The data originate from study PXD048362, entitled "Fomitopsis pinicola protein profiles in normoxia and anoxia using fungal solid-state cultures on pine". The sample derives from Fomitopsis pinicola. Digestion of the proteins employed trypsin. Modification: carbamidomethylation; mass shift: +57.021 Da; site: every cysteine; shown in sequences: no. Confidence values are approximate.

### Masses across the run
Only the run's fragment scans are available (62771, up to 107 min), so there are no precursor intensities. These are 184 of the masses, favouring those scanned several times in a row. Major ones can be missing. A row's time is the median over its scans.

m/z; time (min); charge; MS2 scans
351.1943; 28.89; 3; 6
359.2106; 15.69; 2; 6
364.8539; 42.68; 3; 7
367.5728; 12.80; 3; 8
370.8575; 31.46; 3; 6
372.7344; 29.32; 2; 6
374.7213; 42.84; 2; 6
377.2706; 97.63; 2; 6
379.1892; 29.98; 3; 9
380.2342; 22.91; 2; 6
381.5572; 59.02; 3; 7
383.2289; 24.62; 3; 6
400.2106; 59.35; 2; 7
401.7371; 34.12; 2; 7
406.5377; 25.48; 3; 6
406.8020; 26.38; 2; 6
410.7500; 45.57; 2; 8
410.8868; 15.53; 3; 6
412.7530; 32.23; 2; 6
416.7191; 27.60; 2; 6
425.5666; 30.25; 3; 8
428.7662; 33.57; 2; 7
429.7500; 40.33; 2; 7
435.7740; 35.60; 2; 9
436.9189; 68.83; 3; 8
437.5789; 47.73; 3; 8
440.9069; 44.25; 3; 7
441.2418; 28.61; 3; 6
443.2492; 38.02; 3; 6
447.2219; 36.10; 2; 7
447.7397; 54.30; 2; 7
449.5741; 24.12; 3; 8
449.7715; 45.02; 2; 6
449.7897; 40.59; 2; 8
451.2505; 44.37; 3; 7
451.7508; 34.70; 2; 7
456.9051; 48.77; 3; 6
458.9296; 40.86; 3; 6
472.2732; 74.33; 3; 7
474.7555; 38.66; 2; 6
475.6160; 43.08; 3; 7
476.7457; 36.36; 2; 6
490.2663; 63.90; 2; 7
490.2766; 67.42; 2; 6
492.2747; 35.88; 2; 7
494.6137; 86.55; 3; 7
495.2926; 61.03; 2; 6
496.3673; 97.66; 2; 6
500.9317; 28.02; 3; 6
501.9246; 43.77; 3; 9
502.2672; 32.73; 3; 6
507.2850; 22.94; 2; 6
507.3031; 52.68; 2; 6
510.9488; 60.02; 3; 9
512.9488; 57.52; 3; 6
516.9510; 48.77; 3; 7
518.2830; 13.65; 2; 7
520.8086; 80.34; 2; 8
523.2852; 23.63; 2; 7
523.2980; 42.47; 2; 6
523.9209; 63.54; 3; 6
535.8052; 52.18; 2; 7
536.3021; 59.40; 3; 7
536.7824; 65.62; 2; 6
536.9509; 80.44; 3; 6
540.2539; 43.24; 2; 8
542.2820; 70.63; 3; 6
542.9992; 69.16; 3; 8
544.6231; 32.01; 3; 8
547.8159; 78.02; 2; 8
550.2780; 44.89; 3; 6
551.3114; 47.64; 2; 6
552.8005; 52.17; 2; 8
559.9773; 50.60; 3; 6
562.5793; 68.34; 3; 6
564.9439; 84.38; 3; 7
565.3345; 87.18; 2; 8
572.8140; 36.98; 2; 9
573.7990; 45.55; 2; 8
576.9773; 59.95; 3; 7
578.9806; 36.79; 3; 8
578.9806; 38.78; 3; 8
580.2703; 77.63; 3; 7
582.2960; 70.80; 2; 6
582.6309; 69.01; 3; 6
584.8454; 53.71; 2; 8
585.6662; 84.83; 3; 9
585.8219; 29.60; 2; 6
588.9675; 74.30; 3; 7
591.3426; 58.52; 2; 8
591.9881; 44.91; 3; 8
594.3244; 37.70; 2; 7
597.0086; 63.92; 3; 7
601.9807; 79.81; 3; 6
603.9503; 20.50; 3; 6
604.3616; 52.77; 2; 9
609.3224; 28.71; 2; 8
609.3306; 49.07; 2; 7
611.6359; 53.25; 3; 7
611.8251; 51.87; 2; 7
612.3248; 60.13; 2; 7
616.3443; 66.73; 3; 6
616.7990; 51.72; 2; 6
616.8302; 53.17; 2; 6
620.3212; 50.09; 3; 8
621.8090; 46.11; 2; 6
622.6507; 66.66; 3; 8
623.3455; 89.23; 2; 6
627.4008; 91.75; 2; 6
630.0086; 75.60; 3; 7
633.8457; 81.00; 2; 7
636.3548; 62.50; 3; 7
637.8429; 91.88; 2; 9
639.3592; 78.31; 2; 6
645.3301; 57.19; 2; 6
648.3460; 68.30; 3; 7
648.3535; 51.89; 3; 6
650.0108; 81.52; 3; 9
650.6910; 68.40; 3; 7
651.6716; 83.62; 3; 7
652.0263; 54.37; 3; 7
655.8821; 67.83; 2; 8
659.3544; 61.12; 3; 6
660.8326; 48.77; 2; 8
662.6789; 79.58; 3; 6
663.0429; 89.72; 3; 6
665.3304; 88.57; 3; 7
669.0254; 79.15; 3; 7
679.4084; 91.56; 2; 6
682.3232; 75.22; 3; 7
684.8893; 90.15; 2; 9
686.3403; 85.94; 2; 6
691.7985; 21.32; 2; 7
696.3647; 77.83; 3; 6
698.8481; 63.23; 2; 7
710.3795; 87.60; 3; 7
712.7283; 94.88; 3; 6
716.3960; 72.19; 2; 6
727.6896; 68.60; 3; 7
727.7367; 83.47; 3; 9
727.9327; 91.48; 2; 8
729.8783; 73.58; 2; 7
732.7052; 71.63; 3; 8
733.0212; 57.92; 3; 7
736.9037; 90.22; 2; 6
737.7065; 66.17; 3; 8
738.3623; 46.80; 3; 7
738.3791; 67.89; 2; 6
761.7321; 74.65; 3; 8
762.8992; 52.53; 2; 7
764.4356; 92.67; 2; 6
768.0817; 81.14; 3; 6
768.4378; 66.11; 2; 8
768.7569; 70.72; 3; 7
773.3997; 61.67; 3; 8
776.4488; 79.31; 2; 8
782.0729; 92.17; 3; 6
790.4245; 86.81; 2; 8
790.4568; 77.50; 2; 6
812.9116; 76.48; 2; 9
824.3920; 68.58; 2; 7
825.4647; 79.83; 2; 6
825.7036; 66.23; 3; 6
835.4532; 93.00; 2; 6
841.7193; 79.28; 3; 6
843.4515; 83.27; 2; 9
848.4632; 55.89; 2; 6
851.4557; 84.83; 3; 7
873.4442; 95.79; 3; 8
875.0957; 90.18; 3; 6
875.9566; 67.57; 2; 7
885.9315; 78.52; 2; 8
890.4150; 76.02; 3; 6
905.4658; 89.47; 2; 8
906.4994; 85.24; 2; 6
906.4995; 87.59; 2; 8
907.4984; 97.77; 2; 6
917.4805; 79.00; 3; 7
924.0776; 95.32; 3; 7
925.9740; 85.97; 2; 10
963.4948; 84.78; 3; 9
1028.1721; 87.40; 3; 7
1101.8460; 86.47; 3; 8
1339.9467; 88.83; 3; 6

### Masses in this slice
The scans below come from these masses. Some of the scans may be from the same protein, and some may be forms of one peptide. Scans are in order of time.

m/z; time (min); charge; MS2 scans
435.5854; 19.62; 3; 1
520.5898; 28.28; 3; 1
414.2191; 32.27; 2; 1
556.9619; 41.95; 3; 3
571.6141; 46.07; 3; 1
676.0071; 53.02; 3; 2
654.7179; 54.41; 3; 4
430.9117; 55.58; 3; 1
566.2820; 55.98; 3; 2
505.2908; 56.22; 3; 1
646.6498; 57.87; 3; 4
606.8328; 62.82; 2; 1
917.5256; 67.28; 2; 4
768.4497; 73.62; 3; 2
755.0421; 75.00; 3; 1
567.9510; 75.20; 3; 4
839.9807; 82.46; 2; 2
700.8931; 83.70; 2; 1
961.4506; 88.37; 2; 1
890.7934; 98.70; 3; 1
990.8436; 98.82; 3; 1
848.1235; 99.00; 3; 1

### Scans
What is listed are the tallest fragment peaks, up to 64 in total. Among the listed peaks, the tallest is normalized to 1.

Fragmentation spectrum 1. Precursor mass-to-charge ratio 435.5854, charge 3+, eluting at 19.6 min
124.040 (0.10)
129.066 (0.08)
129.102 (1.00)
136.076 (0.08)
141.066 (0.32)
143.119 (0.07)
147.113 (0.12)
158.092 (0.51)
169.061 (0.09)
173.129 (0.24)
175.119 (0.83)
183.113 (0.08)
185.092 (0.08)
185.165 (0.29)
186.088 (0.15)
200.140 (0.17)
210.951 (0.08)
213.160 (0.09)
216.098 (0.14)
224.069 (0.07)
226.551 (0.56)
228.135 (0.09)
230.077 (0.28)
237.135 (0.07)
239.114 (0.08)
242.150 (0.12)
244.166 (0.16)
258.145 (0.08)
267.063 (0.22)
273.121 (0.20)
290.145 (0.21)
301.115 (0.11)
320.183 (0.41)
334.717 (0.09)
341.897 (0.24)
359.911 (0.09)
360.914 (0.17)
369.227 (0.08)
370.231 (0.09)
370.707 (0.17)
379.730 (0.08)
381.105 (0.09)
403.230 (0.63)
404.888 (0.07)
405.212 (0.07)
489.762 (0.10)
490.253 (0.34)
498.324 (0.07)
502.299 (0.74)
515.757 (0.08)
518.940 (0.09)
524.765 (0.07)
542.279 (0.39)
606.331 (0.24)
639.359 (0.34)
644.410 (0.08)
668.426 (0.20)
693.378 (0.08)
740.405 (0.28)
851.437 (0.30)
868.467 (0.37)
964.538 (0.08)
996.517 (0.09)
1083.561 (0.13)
ID: GAIVIGTTSTKEK - 90%
Source protein: Probable quinone oxidoreductase (FOMPIDRAFT_120340, S8DXX7, Fomitopsis schrenkii)
Fragment assignments: 129.102 -> y1-H2O; 147.113 -> y1; 242.150 -> b3; 258.145 -> y2-H2O; 129.066 -> b2; 693.378 -> y6; 964.538 -> y9

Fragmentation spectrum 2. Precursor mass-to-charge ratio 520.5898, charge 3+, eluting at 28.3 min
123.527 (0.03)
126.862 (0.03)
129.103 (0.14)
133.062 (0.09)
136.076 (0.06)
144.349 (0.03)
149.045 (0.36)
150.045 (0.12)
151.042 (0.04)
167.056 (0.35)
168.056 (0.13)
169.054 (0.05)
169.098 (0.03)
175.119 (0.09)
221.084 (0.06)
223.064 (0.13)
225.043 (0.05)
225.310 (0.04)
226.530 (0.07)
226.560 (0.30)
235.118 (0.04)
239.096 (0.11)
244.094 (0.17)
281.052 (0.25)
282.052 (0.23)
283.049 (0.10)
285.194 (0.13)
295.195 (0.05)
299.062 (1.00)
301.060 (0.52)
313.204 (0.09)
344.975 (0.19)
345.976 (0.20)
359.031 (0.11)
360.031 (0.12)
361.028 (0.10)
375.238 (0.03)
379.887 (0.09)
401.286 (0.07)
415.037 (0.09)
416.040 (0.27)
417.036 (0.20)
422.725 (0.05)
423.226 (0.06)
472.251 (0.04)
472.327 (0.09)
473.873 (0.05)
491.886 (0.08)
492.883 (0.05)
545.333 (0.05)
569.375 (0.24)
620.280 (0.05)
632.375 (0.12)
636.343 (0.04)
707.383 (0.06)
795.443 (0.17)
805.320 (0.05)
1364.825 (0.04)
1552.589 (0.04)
ID: TKTEDDDADPALLR - 90%
Source protein: Uncharacterized protein (FOMPIDRAFT_72744, S8DWP1, Fomitopsis schrenkii)
Fragment assignments: 569.375 -> y5; 285.194 -> y5++; 175.119 -> y1; 472.327 -> y4; 401.286 -> y3; 805.320 -> b7

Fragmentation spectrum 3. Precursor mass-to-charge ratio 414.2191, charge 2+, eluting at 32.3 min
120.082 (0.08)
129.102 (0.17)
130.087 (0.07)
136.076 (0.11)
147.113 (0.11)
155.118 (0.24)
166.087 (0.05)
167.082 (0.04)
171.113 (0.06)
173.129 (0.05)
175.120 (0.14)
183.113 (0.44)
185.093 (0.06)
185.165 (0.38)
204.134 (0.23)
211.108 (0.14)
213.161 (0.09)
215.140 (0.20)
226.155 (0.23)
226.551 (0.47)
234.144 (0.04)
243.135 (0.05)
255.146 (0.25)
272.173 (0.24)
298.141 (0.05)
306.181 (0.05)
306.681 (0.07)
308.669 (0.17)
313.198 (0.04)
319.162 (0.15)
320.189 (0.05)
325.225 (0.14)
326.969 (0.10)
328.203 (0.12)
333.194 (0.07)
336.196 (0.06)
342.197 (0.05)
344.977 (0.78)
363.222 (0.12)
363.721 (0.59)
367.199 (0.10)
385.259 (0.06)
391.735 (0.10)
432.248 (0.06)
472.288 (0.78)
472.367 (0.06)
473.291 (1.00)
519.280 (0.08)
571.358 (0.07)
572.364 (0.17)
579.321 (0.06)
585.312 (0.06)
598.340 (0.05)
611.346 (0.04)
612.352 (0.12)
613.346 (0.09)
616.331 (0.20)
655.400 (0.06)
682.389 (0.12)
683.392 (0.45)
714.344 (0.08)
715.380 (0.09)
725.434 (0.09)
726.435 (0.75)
ID: LEAFYGK - 90%
Source protein: diphthine methyl ester synthase (FOMPIDRAFT_1118258, S8FW14, Fomitopsis schrenkii)
Fragment assignments: 204.134 -> y2; 215.140 -> a2; 129.102 -> y1-H2O; 147.113 -> y1; 136.076 -> Y immonium; 367.199 -> y3; 120.082 -> F immonium; 714.344 -> y6; 130.087 -> y1-NH3; 585.312 -> y5; 243.135 -> b2

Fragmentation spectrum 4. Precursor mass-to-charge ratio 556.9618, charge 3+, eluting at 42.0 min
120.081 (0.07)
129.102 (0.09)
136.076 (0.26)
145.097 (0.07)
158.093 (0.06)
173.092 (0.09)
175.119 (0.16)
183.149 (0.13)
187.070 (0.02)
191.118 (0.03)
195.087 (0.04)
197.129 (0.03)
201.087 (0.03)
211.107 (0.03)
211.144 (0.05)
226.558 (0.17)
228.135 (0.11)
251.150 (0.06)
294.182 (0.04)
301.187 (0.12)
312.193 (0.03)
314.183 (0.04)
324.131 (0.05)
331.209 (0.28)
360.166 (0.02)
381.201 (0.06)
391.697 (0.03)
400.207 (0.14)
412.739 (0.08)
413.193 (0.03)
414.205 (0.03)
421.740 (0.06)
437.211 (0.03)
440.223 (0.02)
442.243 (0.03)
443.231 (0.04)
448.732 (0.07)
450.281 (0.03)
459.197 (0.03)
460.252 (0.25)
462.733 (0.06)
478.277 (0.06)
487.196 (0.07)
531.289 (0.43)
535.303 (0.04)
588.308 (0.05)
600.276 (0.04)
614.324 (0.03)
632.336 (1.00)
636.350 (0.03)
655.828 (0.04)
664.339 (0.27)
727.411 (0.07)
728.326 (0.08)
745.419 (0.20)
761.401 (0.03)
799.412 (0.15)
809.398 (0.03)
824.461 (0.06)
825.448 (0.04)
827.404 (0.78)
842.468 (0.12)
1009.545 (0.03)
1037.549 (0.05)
ID: VQIHGEYPLTAEGVR - 99%
Source protein: Probable quinone oxidoreductase (FOMPIDRAFT_120340, S8DXX7, Fomitopsis schrenkii)
Fragment assignments: 632.336 -> y6; 827.404 -> b7; 531.289 -> y5; 331.209 -> y3; 664.339 -> b6; 136.076 -> Y immonium; 460.252 -> y4; 745.419 -> y7; 175.119 -> y1; 799.412 -> a7; 183.149 -> internal PL-CO; 842.468 -> y8; 228.135 -> b2; 173.092 -> internal TA; 412.739 -> y8-H2O++; 145.097 -> internal TA-CO; 487.196 -> internal HGEY; 727.411 -> y7-H2O; 478.277 -> b4; 462.733 -> b8++; 824.461 -> y8-H2O; 251.150 -> internal IH; 158.093 -> y1-NH3; 421.740 -> y8++; 211.144 -> internal PL; 1037.549 -> b9; 324.131 -> internal HGE; 825.448 -> y8-NH3; 535.303 -> b5; 655.828 -> y12-H2O++; 314.183 -> y3-NH3; 195.087 -> internal HG; 294.182 -> internal PLT-H2O; 437.211 -> internal IHGE; 636.350 -> a6; 1009.545 -> a9; 450.281 -> a4; 809.398 -> b7-H2O; 312.193 -> internal PLT; 414.205 -> b7++; 614.324 -> y6-H2O; 211.107 -> b2-NH3; 442.243 -> y4-H2O; 201.087 -> internal AE; 187.070 -> internal GE

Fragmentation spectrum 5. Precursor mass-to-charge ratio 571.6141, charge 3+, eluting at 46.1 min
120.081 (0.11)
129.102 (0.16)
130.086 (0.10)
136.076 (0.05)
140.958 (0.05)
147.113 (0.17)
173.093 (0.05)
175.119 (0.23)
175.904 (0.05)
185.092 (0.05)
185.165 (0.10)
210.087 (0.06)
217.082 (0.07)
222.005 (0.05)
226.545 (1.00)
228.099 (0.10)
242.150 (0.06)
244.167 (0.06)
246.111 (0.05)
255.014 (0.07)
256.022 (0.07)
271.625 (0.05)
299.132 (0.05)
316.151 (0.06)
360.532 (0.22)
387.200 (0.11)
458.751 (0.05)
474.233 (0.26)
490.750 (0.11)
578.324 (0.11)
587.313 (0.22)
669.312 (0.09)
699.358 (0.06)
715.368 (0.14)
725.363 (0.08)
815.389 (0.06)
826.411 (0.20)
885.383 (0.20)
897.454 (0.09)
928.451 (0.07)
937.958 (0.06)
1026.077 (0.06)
ID: AHM[Oxidation]DVVTDLQLSPDR - 99%
Source protein: Eukaryotic translation initiation factor 3 subunit I (TIF34, A0A165TTV4, Daedalea quercina)
Fragment assignments: 474.233 -> y4; 175.119 -> y1; 587.313 -> y5; 885.383 -> b8; 715.368 -> y6; 387.200 -> y3; 669.312 -> b6; 316.151 -> internal VTD

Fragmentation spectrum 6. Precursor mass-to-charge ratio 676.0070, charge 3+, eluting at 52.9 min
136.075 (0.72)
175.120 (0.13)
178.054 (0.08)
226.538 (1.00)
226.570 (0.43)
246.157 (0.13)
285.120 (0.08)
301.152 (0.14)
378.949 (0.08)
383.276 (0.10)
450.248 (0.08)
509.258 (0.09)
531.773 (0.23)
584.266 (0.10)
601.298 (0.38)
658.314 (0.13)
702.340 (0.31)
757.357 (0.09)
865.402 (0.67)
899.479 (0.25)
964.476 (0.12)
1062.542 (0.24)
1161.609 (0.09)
ID: LLRPTM[Oxidation]GNYVYTPEEAR - 99%
Source protein: Probable quinone oxidoreductase (FOMPIDRAFT_120340, S8DXX7, Fomitopsis schrenkii)
Fragment assignments: 136.075 -> Y immonium; 865.402 -> y7; 601.298 -> y5; 702.340 -> y6; 899.479 -> b8; 1062.542 -> b9; 531.773 -> b9++; 301.152 -> y5++; 175.120 -> y1; 246.157 -> y2; 964.476 -> y8; 584.266 -> y5-NH3; 383.276 -> b3; 1161.609 -> b10; 450.248 -> b8++

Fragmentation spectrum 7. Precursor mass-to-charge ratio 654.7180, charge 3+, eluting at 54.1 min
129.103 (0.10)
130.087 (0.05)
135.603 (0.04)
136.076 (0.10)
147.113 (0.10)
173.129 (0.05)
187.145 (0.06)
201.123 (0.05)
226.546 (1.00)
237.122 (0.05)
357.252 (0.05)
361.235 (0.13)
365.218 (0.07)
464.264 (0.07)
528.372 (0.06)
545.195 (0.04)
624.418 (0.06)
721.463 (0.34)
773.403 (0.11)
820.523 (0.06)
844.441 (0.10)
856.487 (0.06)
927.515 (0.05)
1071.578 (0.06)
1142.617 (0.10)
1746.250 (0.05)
ID: KGTLVSVGNASGAVPPVAPLK - 90%
Source protein: Probable quinone oxidoreductase (FOMPIDRAFT_120340, S8DXX7, Fomitopsis schrenkii)
Fragment assignments: 721.463 -> y7; 361.235 -> y7++; 1142.617 -> b13; 147.113 -> y1; 129.103 -> y1-H2O; 365.218 -> internal AVPP; 464.264 -> b10++; 624.418 -> y6; 820.523 -> y8; 1071.578 -> b12; 856.487 -> b9; 927.515 -> b10; 130.087 -> y1-NH3; 357.252 -> y3

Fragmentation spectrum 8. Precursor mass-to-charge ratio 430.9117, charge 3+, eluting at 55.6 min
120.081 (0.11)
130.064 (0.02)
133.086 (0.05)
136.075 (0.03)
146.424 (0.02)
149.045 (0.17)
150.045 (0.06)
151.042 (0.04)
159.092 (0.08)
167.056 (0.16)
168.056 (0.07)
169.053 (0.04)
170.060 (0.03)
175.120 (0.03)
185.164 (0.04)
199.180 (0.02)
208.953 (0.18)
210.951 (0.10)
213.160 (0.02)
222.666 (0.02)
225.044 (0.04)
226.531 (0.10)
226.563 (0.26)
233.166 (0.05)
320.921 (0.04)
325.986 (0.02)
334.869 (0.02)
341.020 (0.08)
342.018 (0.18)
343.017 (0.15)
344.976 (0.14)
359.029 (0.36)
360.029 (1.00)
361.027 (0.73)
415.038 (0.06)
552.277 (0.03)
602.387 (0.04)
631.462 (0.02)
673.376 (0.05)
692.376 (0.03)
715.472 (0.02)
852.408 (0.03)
ID: LVLIYHEFTR - 90%
Source protein: Cytochrome P450 (FOMPIDRAFT_1135086, S8F4X9, Fomitopsis schrenkii)
Fragment assignments: 120.081 -> F immonium; 185.164 -> a2; 602.387 -> b5; 175.120 -> y1; 852.408 -> y6; 552.277 -> y4; 136.075 -> Y immonium; 213.160 -> b2

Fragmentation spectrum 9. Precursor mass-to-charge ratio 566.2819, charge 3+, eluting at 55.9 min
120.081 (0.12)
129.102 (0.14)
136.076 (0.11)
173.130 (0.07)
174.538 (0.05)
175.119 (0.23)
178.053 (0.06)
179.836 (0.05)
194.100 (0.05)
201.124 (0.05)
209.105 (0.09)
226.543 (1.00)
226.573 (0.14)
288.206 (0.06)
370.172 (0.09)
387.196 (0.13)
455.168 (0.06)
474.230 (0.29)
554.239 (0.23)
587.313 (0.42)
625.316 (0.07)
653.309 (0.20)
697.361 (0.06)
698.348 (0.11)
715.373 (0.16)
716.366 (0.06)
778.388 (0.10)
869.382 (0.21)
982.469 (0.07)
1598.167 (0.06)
Against scan 5, the neutral mass is about 16.00 Da lighter. Recurring here: scan 5's y1, y3, y4, y5 and y6. Moved by the same mass: that scan's b6 to 653.309, b8 to 869.382.
ID: AHMDVVTDLQLSPDR - 99%
Source protein: Eukaryotic translation initiation factor 3 subunit I (TIF34, A0A165TTV4, Daedalea quercina)
Fragment assignments: 587.313 -> y5; 474.230 -> y4; 175.119 -> y1; 554.239 -> b5; 869.382 -> b8; 653.309 -> b6; 715.373 -> y6; 387.196 -> y3; 698.348 -> y6-NH3; 209.105 -> b2; 370.172 -> y3-NH3; 173.130 -> internal VT-CO; 625.316 -> a6; 982.469 -> b9; 455.168 -> b4; 697.361 -> y6-H2O; 194.100 -> y3++; 201.124 -> internal VT

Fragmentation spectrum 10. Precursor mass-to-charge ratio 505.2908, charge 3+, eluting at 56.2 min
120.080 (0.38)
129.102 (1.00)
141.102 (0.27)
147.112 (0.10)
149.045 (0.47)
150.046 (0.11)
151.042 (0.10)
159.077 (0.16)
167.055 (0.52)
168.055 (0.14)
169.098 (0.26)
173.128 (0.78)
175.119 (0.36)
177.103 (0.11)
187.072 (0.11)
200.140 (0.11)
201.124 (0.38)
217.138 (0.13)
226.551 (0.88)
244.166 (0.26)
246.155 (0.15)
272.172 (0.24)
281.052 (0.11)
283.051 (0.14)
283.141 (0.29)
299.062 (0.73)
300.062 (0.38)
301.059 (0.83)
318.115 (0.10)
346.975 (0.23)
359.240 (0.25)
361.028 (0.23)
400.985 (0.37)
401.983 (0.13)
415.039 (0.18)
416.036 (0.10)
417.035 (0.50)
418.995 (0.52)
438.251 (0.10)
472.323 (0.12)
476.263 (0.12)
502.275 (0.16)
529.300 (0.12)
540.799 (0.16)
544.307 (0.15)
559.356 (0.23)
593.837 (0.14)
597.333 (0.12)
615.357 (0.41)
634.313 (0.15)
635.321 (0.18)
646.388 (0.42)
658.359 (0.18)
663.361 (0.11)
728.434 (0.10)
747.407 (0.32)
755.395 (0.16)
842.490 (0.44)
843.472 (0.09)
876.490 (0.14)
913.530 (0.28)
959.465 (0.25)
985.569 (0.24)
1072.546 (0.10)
ID: LSAKEPELSSLLAR - 99%
Source protein: Uncharacterized protein (FOMPIDRAFT_72744, S8DWP1, Fomitopsis schrenkii)
Fragment assignments: 173.128 -> a2; 646.388 -> y6; 201.124 -> b2; 175.119 -> y1; 244.166 -> a3; 359.240 -> y3; 985.569 -> y9; 559.356 -> y5; 755.395 -> b7; 246.155 -> y2; 529.300 -> b5; 472.323 -> y4

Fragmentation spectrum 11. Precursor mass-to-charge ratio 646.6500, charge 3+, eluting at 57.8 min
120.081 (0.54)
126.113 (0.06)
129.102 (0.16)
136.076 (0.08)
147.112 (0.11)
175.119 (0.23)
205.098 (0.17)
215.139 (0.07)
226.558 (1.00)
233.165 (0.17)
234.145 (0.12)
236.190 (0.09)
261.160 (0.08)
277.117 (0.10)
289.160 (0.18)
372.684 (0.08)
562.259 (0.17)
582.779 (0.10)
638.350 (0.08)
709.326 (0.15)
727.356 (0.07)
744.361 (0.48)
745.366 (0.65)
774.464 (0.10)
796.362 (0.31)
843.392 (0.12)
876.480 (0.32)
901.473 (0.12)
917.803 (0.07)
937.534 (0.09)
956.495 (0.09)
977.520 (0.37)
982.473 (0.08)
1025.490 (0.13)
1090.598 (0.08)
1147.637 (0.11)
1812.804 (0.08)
ID: FVGHTSDVLSVSFSADNR - 90%
Source protein: Guanine nucleotide binding protein beta subunit (DAEQUDRAFT_723265, A0A165SJR9, Daedalea quercina)
Fragment assignments: 120.081 -> F immonium; 796.362 -> y7; 175.119 -> y1; 289.160 -> y2; 562.259 -> y5; 709.326 -> y6; 1025.490 -> b10-H2O; 843.392 -> b8; 956.495 -> b9; 982.473 -> y9

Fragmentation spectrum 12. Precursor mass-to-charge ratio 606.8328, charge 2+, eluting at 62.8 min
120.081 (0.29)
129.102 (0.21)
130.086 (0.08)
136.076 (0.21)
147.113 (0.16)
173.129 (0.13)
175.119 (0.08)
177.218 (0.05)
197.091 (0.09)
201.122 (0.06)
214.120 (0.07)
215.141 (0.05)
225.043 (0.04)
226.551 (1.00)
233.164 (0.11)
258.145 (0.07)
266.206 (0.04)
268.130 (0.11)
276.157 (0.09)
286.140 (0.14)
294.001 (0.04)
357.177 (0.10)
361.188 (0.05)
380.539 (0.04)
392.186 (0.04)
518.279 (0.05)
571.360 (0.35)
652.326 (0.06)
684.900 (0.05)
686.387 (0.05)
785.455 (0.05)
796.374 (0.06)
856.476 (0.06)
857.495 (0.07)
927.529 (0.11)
ID: [Acetyl]-ATAAAVDPSIVR - 99%
Source protein: DNA-directed RNA polymerase II subunit RPB3 (FOMPIDRAFT_1042783, S8FH34, Fomitopsis schrenkii)
Fragment assignments: 571.360 -> y5; 286.140 -> b3; 268.130 -> b3-H2O; 927.529 -> y9; 357.177 -> b4; 197.091 -> b2-H2O; 175.119 -> y1; 258.145 -> a3; 214.120 -> internal AAA; 686.387 -> y6; 785.455 -> y7

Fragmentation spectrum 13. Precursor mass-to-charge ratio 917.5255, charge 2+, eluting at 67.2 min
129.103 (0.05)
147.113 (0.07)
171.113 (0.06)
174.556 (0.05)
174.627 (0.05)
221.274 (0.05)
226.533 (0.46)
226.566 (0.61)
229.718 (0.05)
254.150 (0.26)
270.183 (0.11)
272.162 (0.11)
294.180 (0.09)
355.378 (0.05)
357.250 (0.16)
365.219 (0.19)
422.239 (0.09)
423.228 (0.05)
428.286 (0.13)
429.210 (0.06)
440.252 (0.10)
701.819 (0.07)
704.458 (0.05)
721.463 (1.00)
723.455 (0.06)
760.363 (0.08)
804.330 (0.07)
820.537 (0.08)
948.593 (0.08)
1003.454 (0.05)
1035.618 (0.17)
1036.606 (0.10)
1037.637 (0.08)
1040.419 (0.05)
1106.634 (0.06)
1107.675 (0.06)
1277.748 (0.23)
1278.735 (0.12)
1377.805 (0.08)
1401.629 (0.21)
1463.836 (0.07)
Against scan 7, the neutral mass is about 128.10 Da lighter. The peaks in common include scan 7's y1, y3, y7 and y8.
ID: GTLVSVGNASGAVPPVAPLK - 90%
Source protein: Probable quinone oxidoreductase (FOMPIDRAFT_120340, S8DXX7, Fomitopsis schrenkii)
Fragment assignments: 721.463 -> y7; 254.150 -> b3-H2O; 365.219 -> internal AVPP; 1035.618 -> y11; 357.250 -> y3; 428.286 -> y4; 272.162 -> b3; 440.252 -> b5-H2O; 294.180 -> internal VPP; 820.537 -> y8; 948.593 -> y10; 147.113 -> y1; 1463.836 -> y16; 129.103 -> y1-H2O

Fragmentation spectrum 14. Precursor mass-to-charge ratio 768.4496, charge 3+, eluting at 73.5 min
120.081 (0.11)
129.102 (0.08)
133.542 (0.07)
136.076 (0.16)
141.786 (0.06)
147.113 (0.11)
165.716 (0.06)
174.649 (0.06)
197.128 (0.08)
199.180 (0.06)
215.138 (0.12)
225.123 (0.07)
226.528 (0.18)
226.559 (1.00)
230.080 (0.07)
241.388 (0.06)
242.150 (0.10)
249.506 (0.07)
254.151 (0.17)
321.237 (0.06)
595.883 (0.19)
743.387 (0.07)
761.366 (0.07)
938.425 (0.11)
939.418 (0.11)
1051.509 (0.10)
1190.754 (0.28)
ID: GTLVSVGNASGAVPPVAPLKLVEK - 60%
Source protein: Probable quinone oxidoreductase (FOMPIDRAFT_120340, S8DXX7, Fomitopsis schrenkii), if the peptide is right
Fragment assignments: 1190.754 -> y11; 595.883 -> y11++; 254.151 -> b3-H2O; 147.113 -> y1; 129.102 -> y1-H2O

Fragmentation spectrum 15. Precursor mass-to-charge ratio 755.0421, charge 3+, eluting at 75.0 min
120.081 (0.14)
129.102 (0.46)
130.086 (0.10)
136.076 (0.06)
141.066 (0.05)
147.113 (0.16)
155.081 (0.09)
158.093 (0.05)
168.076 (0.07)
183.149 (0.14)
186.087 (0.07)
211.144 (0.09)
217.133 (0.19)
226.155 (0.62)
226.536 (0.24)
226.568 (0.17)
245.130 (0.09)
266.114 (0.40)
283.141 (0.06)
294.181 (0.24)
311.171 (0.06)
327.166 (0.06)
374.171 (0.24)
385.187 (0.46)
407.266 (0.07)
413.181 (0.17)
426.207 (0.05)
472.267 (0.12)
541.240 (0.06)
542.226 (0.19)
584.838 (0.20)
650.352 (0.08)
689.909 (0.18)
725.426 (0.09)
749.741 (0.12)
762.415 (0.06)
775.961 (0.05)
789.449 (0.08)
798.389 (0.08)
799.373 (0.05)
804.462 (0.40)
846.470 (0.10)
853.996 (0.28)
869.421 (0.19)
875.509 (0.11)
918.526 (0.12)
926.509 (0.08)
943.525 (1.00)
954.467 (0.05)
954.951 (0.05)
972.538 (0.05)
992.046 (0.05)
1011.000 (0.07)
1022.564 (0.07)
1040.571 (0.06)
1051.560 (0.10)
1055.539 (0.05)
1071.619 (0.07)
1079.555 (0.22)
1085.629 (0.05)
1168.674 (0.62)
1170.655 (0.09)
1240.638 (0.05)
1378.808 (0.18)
ID: ELILADRDM[Oxidation]VETESDEILR - 60%
Source protein: diphthine methyl ester synthase (FOMPIDRAFT_1118258, S8FW14, Fomitopsis schrenkii), if the peptide is right
Fragment assignments: 926.509 -> b8; 1011.000 -> y17++; 954.467 -> y16++; 1055.539 -> b9-H2O; 158.093 -> y1-NH3
Probable co-eluting peptide: QGPFEVGTAPIPKPGPGEVLFK (3+), giving 147.113 -> y1; 186.087 -> b2; 283.141 -> b3; 294.181 -> y2; 407.266 -> y3; 789.449 -> y7; 846.470 -> y8; 943.525 -> y9; 1071.619 -> y10; 1168.674 -> y11; 1378.808 -> y13

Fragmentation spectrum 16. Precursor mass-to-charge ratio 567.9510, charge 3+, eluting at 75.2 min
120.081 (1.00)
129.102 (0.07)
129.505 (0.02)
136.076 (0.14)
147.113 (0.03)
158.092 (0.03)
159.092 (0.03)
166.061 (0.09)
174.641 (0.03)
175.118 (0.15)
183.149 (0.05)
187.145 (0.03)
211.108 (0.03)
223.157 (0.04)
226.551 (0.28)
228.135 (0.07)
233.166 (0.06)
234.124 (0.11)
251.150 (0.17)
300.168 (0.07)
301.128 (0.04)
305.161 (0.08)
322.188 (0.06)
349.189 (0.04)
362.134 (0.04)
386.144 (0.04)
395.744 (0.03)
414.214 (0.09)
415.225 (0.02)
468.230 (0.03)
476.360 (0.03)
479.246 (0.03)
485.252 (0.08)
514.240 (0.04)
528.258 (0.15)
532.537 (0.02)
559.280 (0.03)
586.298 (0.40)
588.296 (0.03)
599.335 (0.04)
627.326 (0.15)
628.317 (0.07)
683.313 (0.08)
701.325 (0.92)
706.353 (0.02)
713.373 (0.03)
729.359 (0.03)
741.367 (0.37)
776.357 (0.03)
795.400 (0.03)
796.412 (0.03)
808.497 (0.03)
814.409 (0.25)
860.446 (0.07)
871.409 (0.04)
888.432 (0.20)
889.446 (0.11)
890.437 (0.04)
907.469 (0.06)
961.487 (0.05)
ID: IHYGGVNFIDTYFR - 99%
Source protein: Probable quinone oxidoreductase (FOMPIDRAFT_120340, S8DXX7, Fomitopsis schrenkii)
Fragment assignments: 120.081 -> F immonium; 701.325 -> y5; 586.298 -> y4; 741.367 -> b7; 814.409 -> y6; 888.432 -> b8; 251.150 -> b2; 528.258 -> b5; 627.326 -> b6; 175.118 -> y1; 136.076 -> Y immonium; 414.214 -> b3; 305.161 -> y2-NH3; 683.313 -> y5-H2O; 485.252 -> y3; 860.446 -> a8; 322.188 -> y2; 961.487 -> y7; 223.157 -> a2; 301.128 -> internal HY; 871.409 -> b8-NH3; 713.373 -> a7; 468.230 -> y3-NH3; 158.092 -> y1-NH3

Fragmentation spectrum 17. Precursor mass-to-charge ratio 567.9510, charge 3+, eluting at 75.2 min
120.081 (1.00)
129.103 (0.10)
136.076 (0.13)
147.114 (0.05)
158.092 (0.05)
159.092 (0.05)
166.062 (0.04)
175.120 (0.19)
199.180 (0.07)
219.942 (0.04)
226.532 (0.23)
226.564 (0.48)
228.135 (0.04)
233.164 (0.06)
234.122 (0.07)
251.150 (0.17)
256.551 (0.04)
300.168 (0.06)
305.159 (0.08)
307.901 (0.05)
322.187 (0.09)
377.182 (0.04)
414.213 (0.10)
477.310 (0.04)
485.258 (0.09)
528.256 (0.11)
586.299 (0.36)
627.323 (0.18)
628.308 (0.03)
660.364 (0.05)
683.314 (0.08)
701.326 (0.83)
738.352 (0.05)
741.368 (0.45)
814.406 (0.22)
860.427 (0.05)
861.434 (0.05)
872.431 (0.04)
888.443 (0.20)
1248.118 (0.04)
Same precursor as scan 16 and at about the same time. Recurring here: that scan's b7, b8, y1, y2, y3, y4, y5 and y6.
ID: IHYGGVNFIDTYFR - 99%
Source protein: Probable quinone oxidoreductase (FOMPIDRAFT_120340, S8DXX7, Fomitopsis schrenkii)
Fragment assignments: 120.081 -> F immonium; 701.326 -> y5; 741.368 -> b7; 586.299 -> y4; 814.406 -> y6; 888.443 -> b8; 175.120 -> y1; 627.323 -> b6; 251.150 -> b2; 136.076 -> Y immonium; 528.256 -> b5; 414.213 -> b3; 485.258 -> y3; 322.187 -> y2; 305.159 -> y2-NH3; 683.314 -> y5-H2O; 158.092 -> y1-NH3; 377.182 -> internal YGGV

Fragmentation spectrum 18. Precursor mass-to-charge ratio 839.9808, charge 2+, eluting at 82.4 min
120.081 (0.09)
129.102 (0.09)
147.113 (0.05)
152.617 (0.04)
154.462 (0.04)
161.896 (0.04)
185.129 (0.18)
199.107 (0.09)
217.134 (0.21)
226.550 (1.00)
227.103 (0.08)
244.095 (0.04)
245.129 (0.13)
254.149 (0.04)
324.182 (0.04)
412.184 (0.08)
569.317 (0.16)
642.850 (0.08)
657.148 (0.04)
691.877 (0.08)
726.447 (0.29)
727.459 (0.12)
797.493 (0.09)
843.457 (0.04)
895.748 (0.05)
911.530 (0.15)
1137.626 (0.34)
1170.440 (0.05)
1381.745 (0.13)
ID: LALPFPENAPGNVLVK - 99%
Source protein: Probable quinone oxidoreductase (FOMPIDRAFT_120340, S8DXX7, Fomitopsis schrenkii)
Fragment assignments: 1137.626 -> y11; 726.447 -> y7; 217.134 -> internal PF-CO; 185.129 -> b2; 569.317 -> y11++; 911.530 -> y9; 245.129 -> internal PF; 1381.745 -> y13; 120.081 -> F immonium; 129.102 -> y1-H2O; 199.107 -> internal PE-CO; 797.493 -> y8; 642.850 -> y12++; 227.103 -> internal PE; 412.184 -> internal PENA; 147.113 -> y1

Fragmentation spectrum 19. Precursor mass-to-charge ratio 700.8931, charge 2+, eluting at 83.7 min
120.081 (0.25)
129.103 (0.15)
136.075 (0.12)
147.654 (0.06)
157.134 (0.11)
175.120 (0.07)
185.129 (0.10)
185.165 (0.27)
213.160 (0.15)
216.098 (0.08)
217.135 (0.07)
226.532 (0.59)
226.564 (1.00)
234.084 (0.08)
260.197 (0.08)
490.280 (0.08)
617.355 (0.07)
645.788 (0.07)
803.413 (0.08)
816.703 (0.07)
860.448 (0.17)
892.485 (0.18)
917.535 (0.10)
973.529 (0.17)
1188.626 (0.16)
ID: LVSQIGWDELLK - 90%
Source protein: Uncharacterized protein (FOMPIDRAFT_72744, S8DWP1, Fomitopsis schrenkii)
Fragment assignments: 185.165 -> a2; 860.448 -> y7; 973.529 -> y8; 1188.626 -> y10; 213.160 -> b2; 129.103 -> y1-H2O; 260.197 -> y2; 617.355 -> y5

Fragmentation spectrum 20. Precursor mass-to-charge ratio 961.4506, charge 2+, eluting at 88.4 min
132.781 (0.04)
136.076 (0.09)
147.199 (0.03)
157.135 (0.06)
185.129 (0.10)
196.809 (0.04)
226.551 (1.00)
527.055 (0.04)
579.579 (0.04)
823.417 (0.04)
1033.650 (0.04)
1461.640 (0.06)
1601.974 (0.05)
ID: AILYSDDSAYWLDAYR - 60%
Source protein: Uncharacterized protein (FOMPIDRAFT_72744, S8DWP1, Fomitopsis schrenkii), if the peptide is right
Fragment assignments: 185.129 -> b2; 136.076 -> Y immonium; 1461.640 -> y12; 157.135 -> a2; 823.417 -> y6

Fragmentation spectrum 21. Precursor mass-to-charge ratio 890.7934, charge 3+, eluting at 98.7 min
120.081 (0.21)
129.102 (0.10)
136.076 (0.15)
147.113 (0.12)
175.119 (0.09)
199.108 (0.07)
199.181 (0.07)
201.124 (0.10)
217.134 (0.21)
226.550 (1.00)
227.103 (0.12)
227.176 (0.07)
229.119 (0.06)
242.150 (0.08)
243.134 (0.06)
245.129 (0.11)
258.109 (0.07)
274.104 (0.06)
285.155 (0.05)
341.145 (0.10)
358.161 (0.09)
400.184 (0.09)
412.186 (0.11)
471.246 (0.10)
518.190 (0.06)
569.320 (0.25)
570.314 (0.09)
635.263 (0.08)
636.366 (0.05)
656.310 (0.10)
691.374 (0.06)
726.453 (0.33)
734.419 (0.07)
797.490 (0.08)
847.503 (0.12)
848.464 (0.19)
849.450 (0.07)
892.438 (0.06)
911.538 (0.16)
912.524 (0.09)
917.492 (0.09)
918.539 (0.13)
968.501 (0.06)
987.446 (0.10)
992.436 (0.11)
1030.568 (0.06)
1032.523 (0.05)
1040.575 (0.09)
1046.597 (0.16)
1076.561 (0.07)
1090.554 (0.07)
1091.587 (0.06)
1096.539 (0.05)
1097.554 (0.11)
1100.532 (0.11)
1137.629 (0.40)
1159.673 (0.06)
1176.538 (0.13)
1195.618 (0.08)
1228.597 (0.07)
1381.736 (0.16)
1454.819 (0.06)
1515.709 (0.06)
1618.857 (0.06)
Relative to scan 18, this peptide measures about 991.41 Da heavier. Shared peaks include scan 18's y1, y7, y8, y9, y11, y11++ and y13. Shifted by that mass: that scan's b2 to 1176.538 (b11 here).
ID: TGDFDVIEDLALPFPENAPGNVLVK - 90%
Source protein: Probable quinone oxidoreductase (FOMPIDRAFT_120340, S8DXX7, Fomitopsis schrenkii)
Fragment assignments: 1137.629 -> y11; 726.453 -> y7; 569.320 -> y11++; 120.081 -> F immonium; 911.538 -> y9; 1381.736 -> y13; 1176.538 -> b11; 147.113 -> y1; 412.186 -> internal PENA; 992.436 -> b9; 129.102 -> y1-H2O; 471.246 -> internal IEDL; 341.145 -> internal PEN; 656.310 -> internal PFPENA; 358.161 -> internal IED; 1040.575 -> y10; 797.490 -> y8; 635.263 -> b6; 691.374 -> y13++; 274.104 -> b3; 1515.709 -> b14-H2O; 518.190 -> b5-H2O

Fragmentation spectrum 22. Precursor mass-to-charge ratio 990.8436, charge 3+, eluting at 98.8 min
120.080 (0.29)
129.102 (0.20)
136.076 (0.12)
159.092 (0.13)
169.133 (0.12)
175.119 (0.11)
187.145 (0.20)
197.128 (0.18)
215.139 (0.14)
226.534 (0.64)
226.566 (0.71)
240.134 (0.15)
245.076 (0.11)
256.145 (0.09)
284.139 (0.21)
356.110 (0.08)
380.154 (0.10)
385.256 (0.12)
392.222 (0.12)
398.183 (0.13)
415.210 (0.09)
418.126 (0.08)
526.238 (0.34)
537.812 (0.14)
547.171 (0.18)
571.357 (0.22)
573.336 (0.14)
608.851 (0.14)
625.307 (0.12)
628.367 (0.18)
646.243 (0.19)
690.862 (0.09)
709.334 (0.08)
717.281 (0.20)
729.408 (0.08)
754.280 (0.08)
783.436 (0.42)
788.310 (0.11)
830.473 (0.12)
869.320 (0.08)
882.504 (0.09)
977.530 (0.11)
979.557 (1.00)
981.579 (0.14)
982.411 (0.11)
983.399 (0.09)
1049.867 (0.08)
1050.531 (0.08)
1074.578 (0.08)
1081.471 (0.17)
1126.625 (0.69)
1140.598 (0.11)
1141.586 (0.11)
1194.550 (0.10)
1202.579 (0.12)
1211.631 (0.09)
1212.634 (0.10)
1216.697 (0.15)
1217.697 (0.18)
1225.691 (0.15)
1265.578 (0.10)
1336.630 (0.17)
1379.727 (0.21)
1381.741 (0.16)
ID: GPNGAFTEFVSLPWNQVFPVPDSVPLR - 90%
Source protein: Probable quinone oxidoreductase (FOMPIDRAFT_120340, S8DXX7, Fomitopsis schrenkii)
Fragment assignments: 979.557 -> y9; 1126.625 -> y10; 783.436 -> y7; 526.238 -> b6-H2O; 120.080 -> F immonium; 571.357 -> y5; 1225.691 -> y11; 398.183 -> internal PWN; 159.092 -> W immonium; 625.307 -> internal PWNQV; 385.256 -> y3; 1202.579 -> b12-H2O; 392.222 -> y7++; 175.119 -> y1; 380.154 -> b5-NH3; 882.504 -> y8

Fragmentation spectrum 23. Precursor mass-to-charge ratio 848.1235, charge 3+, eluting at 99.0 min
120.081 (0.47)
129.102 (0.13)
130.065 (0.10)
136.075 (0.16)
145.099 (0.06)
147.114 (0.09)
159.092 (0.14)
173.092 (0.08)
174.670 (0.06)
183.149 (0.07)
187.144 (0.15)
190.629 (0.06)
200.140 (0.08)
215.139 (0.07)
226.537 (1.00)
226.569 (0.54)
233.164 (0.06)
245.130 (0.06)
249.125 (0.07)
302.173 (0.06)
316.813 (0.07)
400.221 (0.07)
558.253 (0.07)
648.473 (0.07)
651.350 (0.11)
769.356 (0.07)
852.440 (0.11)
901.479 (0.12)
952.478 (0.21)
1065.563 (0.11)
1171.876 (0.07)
ID: TAAGVFVQGLTALTFITEAYNVQK - 90%
Source protein: Probable quinone oxidoreductase (FOMPIDRAFT_120340, S8DXX7, Fomitopsis schrenkii)
Fragment assignments: 120.081 -> F immonium; 952.478 -> y8; 136.075 -> Y immonium; 129.102 -> y1-H2O; 1065.563 -> y9; 651.350 -> y5; 147.114 -> y1; 173.092 -> b2; 400.221 -> b5; 145.099 -> a2

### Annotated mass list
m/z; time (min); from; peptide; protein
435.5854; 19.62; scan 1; GAIVIGTTSTKEK; Probable quinone oxidoreductase (S8DXX7)
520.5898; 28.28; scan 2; TKTEDDDADPALLR; Uncharacterized protein (S8DWP1)
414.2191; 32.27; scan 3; LEAFYGK; diphthine methyl ester synthase (S8FW14)
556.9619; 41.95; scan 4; VQIHGEYPLTAEGVR; Probable quinone oxidoreductase (S8DXX7)
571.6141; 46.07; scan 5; AHM[Oxidation]DVVTDLQLSPDR; TIF34
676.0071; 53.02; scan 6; LLRPTM[Oxidation]GNYVYTPEEAR; Probable quinone oxidoreductase (S8DXX7)
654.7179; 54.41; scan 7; KGTLVSVGNASGAVPPVAPLK; Probable quinone oxidoreductase (S8DXX7)
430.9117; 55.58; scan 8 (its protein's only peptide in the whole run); LVLIYHEFTR; Cytochrome P450 (S8F4X9) (rests on one peptide)
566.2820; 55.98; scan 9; AHMDVVTDLQLSPDR; TIF34
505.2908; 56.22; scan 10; LSAKEPELSSLLAR; Uncharacterized protein (S8DWP1)
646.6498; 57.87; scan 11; FVGHTSDVLSVSFSADNR; Guanine nucleotide binding protein beta subunit (A0A165SJR9)
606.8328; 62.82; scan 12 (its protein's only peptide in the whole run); [Acetyl]-ATAAAVDPSIVR; DNA-directed RNA polymerase II subunit RPB3 (S8FH34) (rests on one peptide)
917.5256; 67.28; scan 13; GTLVSVGNASGAVPPVAPLK; Probable quinone oxidoreductase (S8DXX7)
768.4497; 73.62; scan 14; GTLVSVGNASGAVPPVAPLKLVEK (uncertain); Probable quinone oxidoreductase (S8DXX7), if the peptide is right
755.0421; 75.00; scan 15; ELILADRDM[Oxidation]VETESDEILR (uncertain); diphthine methyl ester synthase (S8FW14), if the peptide is right
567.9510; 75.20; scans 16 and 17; IHYGGVNFIDTYFR; Probable quinone oxidoreductase (S8DXX7)
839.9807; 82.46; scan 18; LALPFPENAPGNVLVK; Probable quinone oxidoreductase (S8DXX7)
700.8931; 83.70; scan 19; LVSQIGWDELLK; Uncharacterized protein (S8DWP1)
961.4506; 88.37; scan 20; AILYSDDSAYWLDAYR (uncertain); Uncharacterized protein (S8DWP1), if the peptide is right
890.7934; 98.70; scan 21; TGDFDVIEDLALPFPENAPGNVLVK; Probable quinone oxidoreductase (S8DXX7)
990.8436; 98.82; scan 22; GPNGAFTEFVSLPWNQVFPVPDSVPLR; Probable quinone oxidoreductase (S8DXX7)
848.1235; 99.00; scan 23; TAAGVFVQGLTALTFITEAYNVQK; Probable quinone oxidoreductase (S8DXX7)

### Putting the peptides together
- Scans 1, 4, 6, 7, 13, 16, 17, 18, 21, 22 and 23: 10 peptides of Probable quinone oxidoreductase (FOMPIDRAFT_120340, S8DXX7, Fomitopsis schrenkii). These scans cover residues 15-53, 106-156, 181-193, 248-268, 276-292 and 309-323 of its 346 residues. Scan 14 may belong here too.
- Scans 2, 10 and 19: 3 peptides of Uncharacterized protein (FOMPIDRAFT_72744, S8DWP1, Fomitopsis schrenkii). These scans cover residues 198-211, 332-345 and 365-376 of its 729 residues. Scan 20 may belong here too.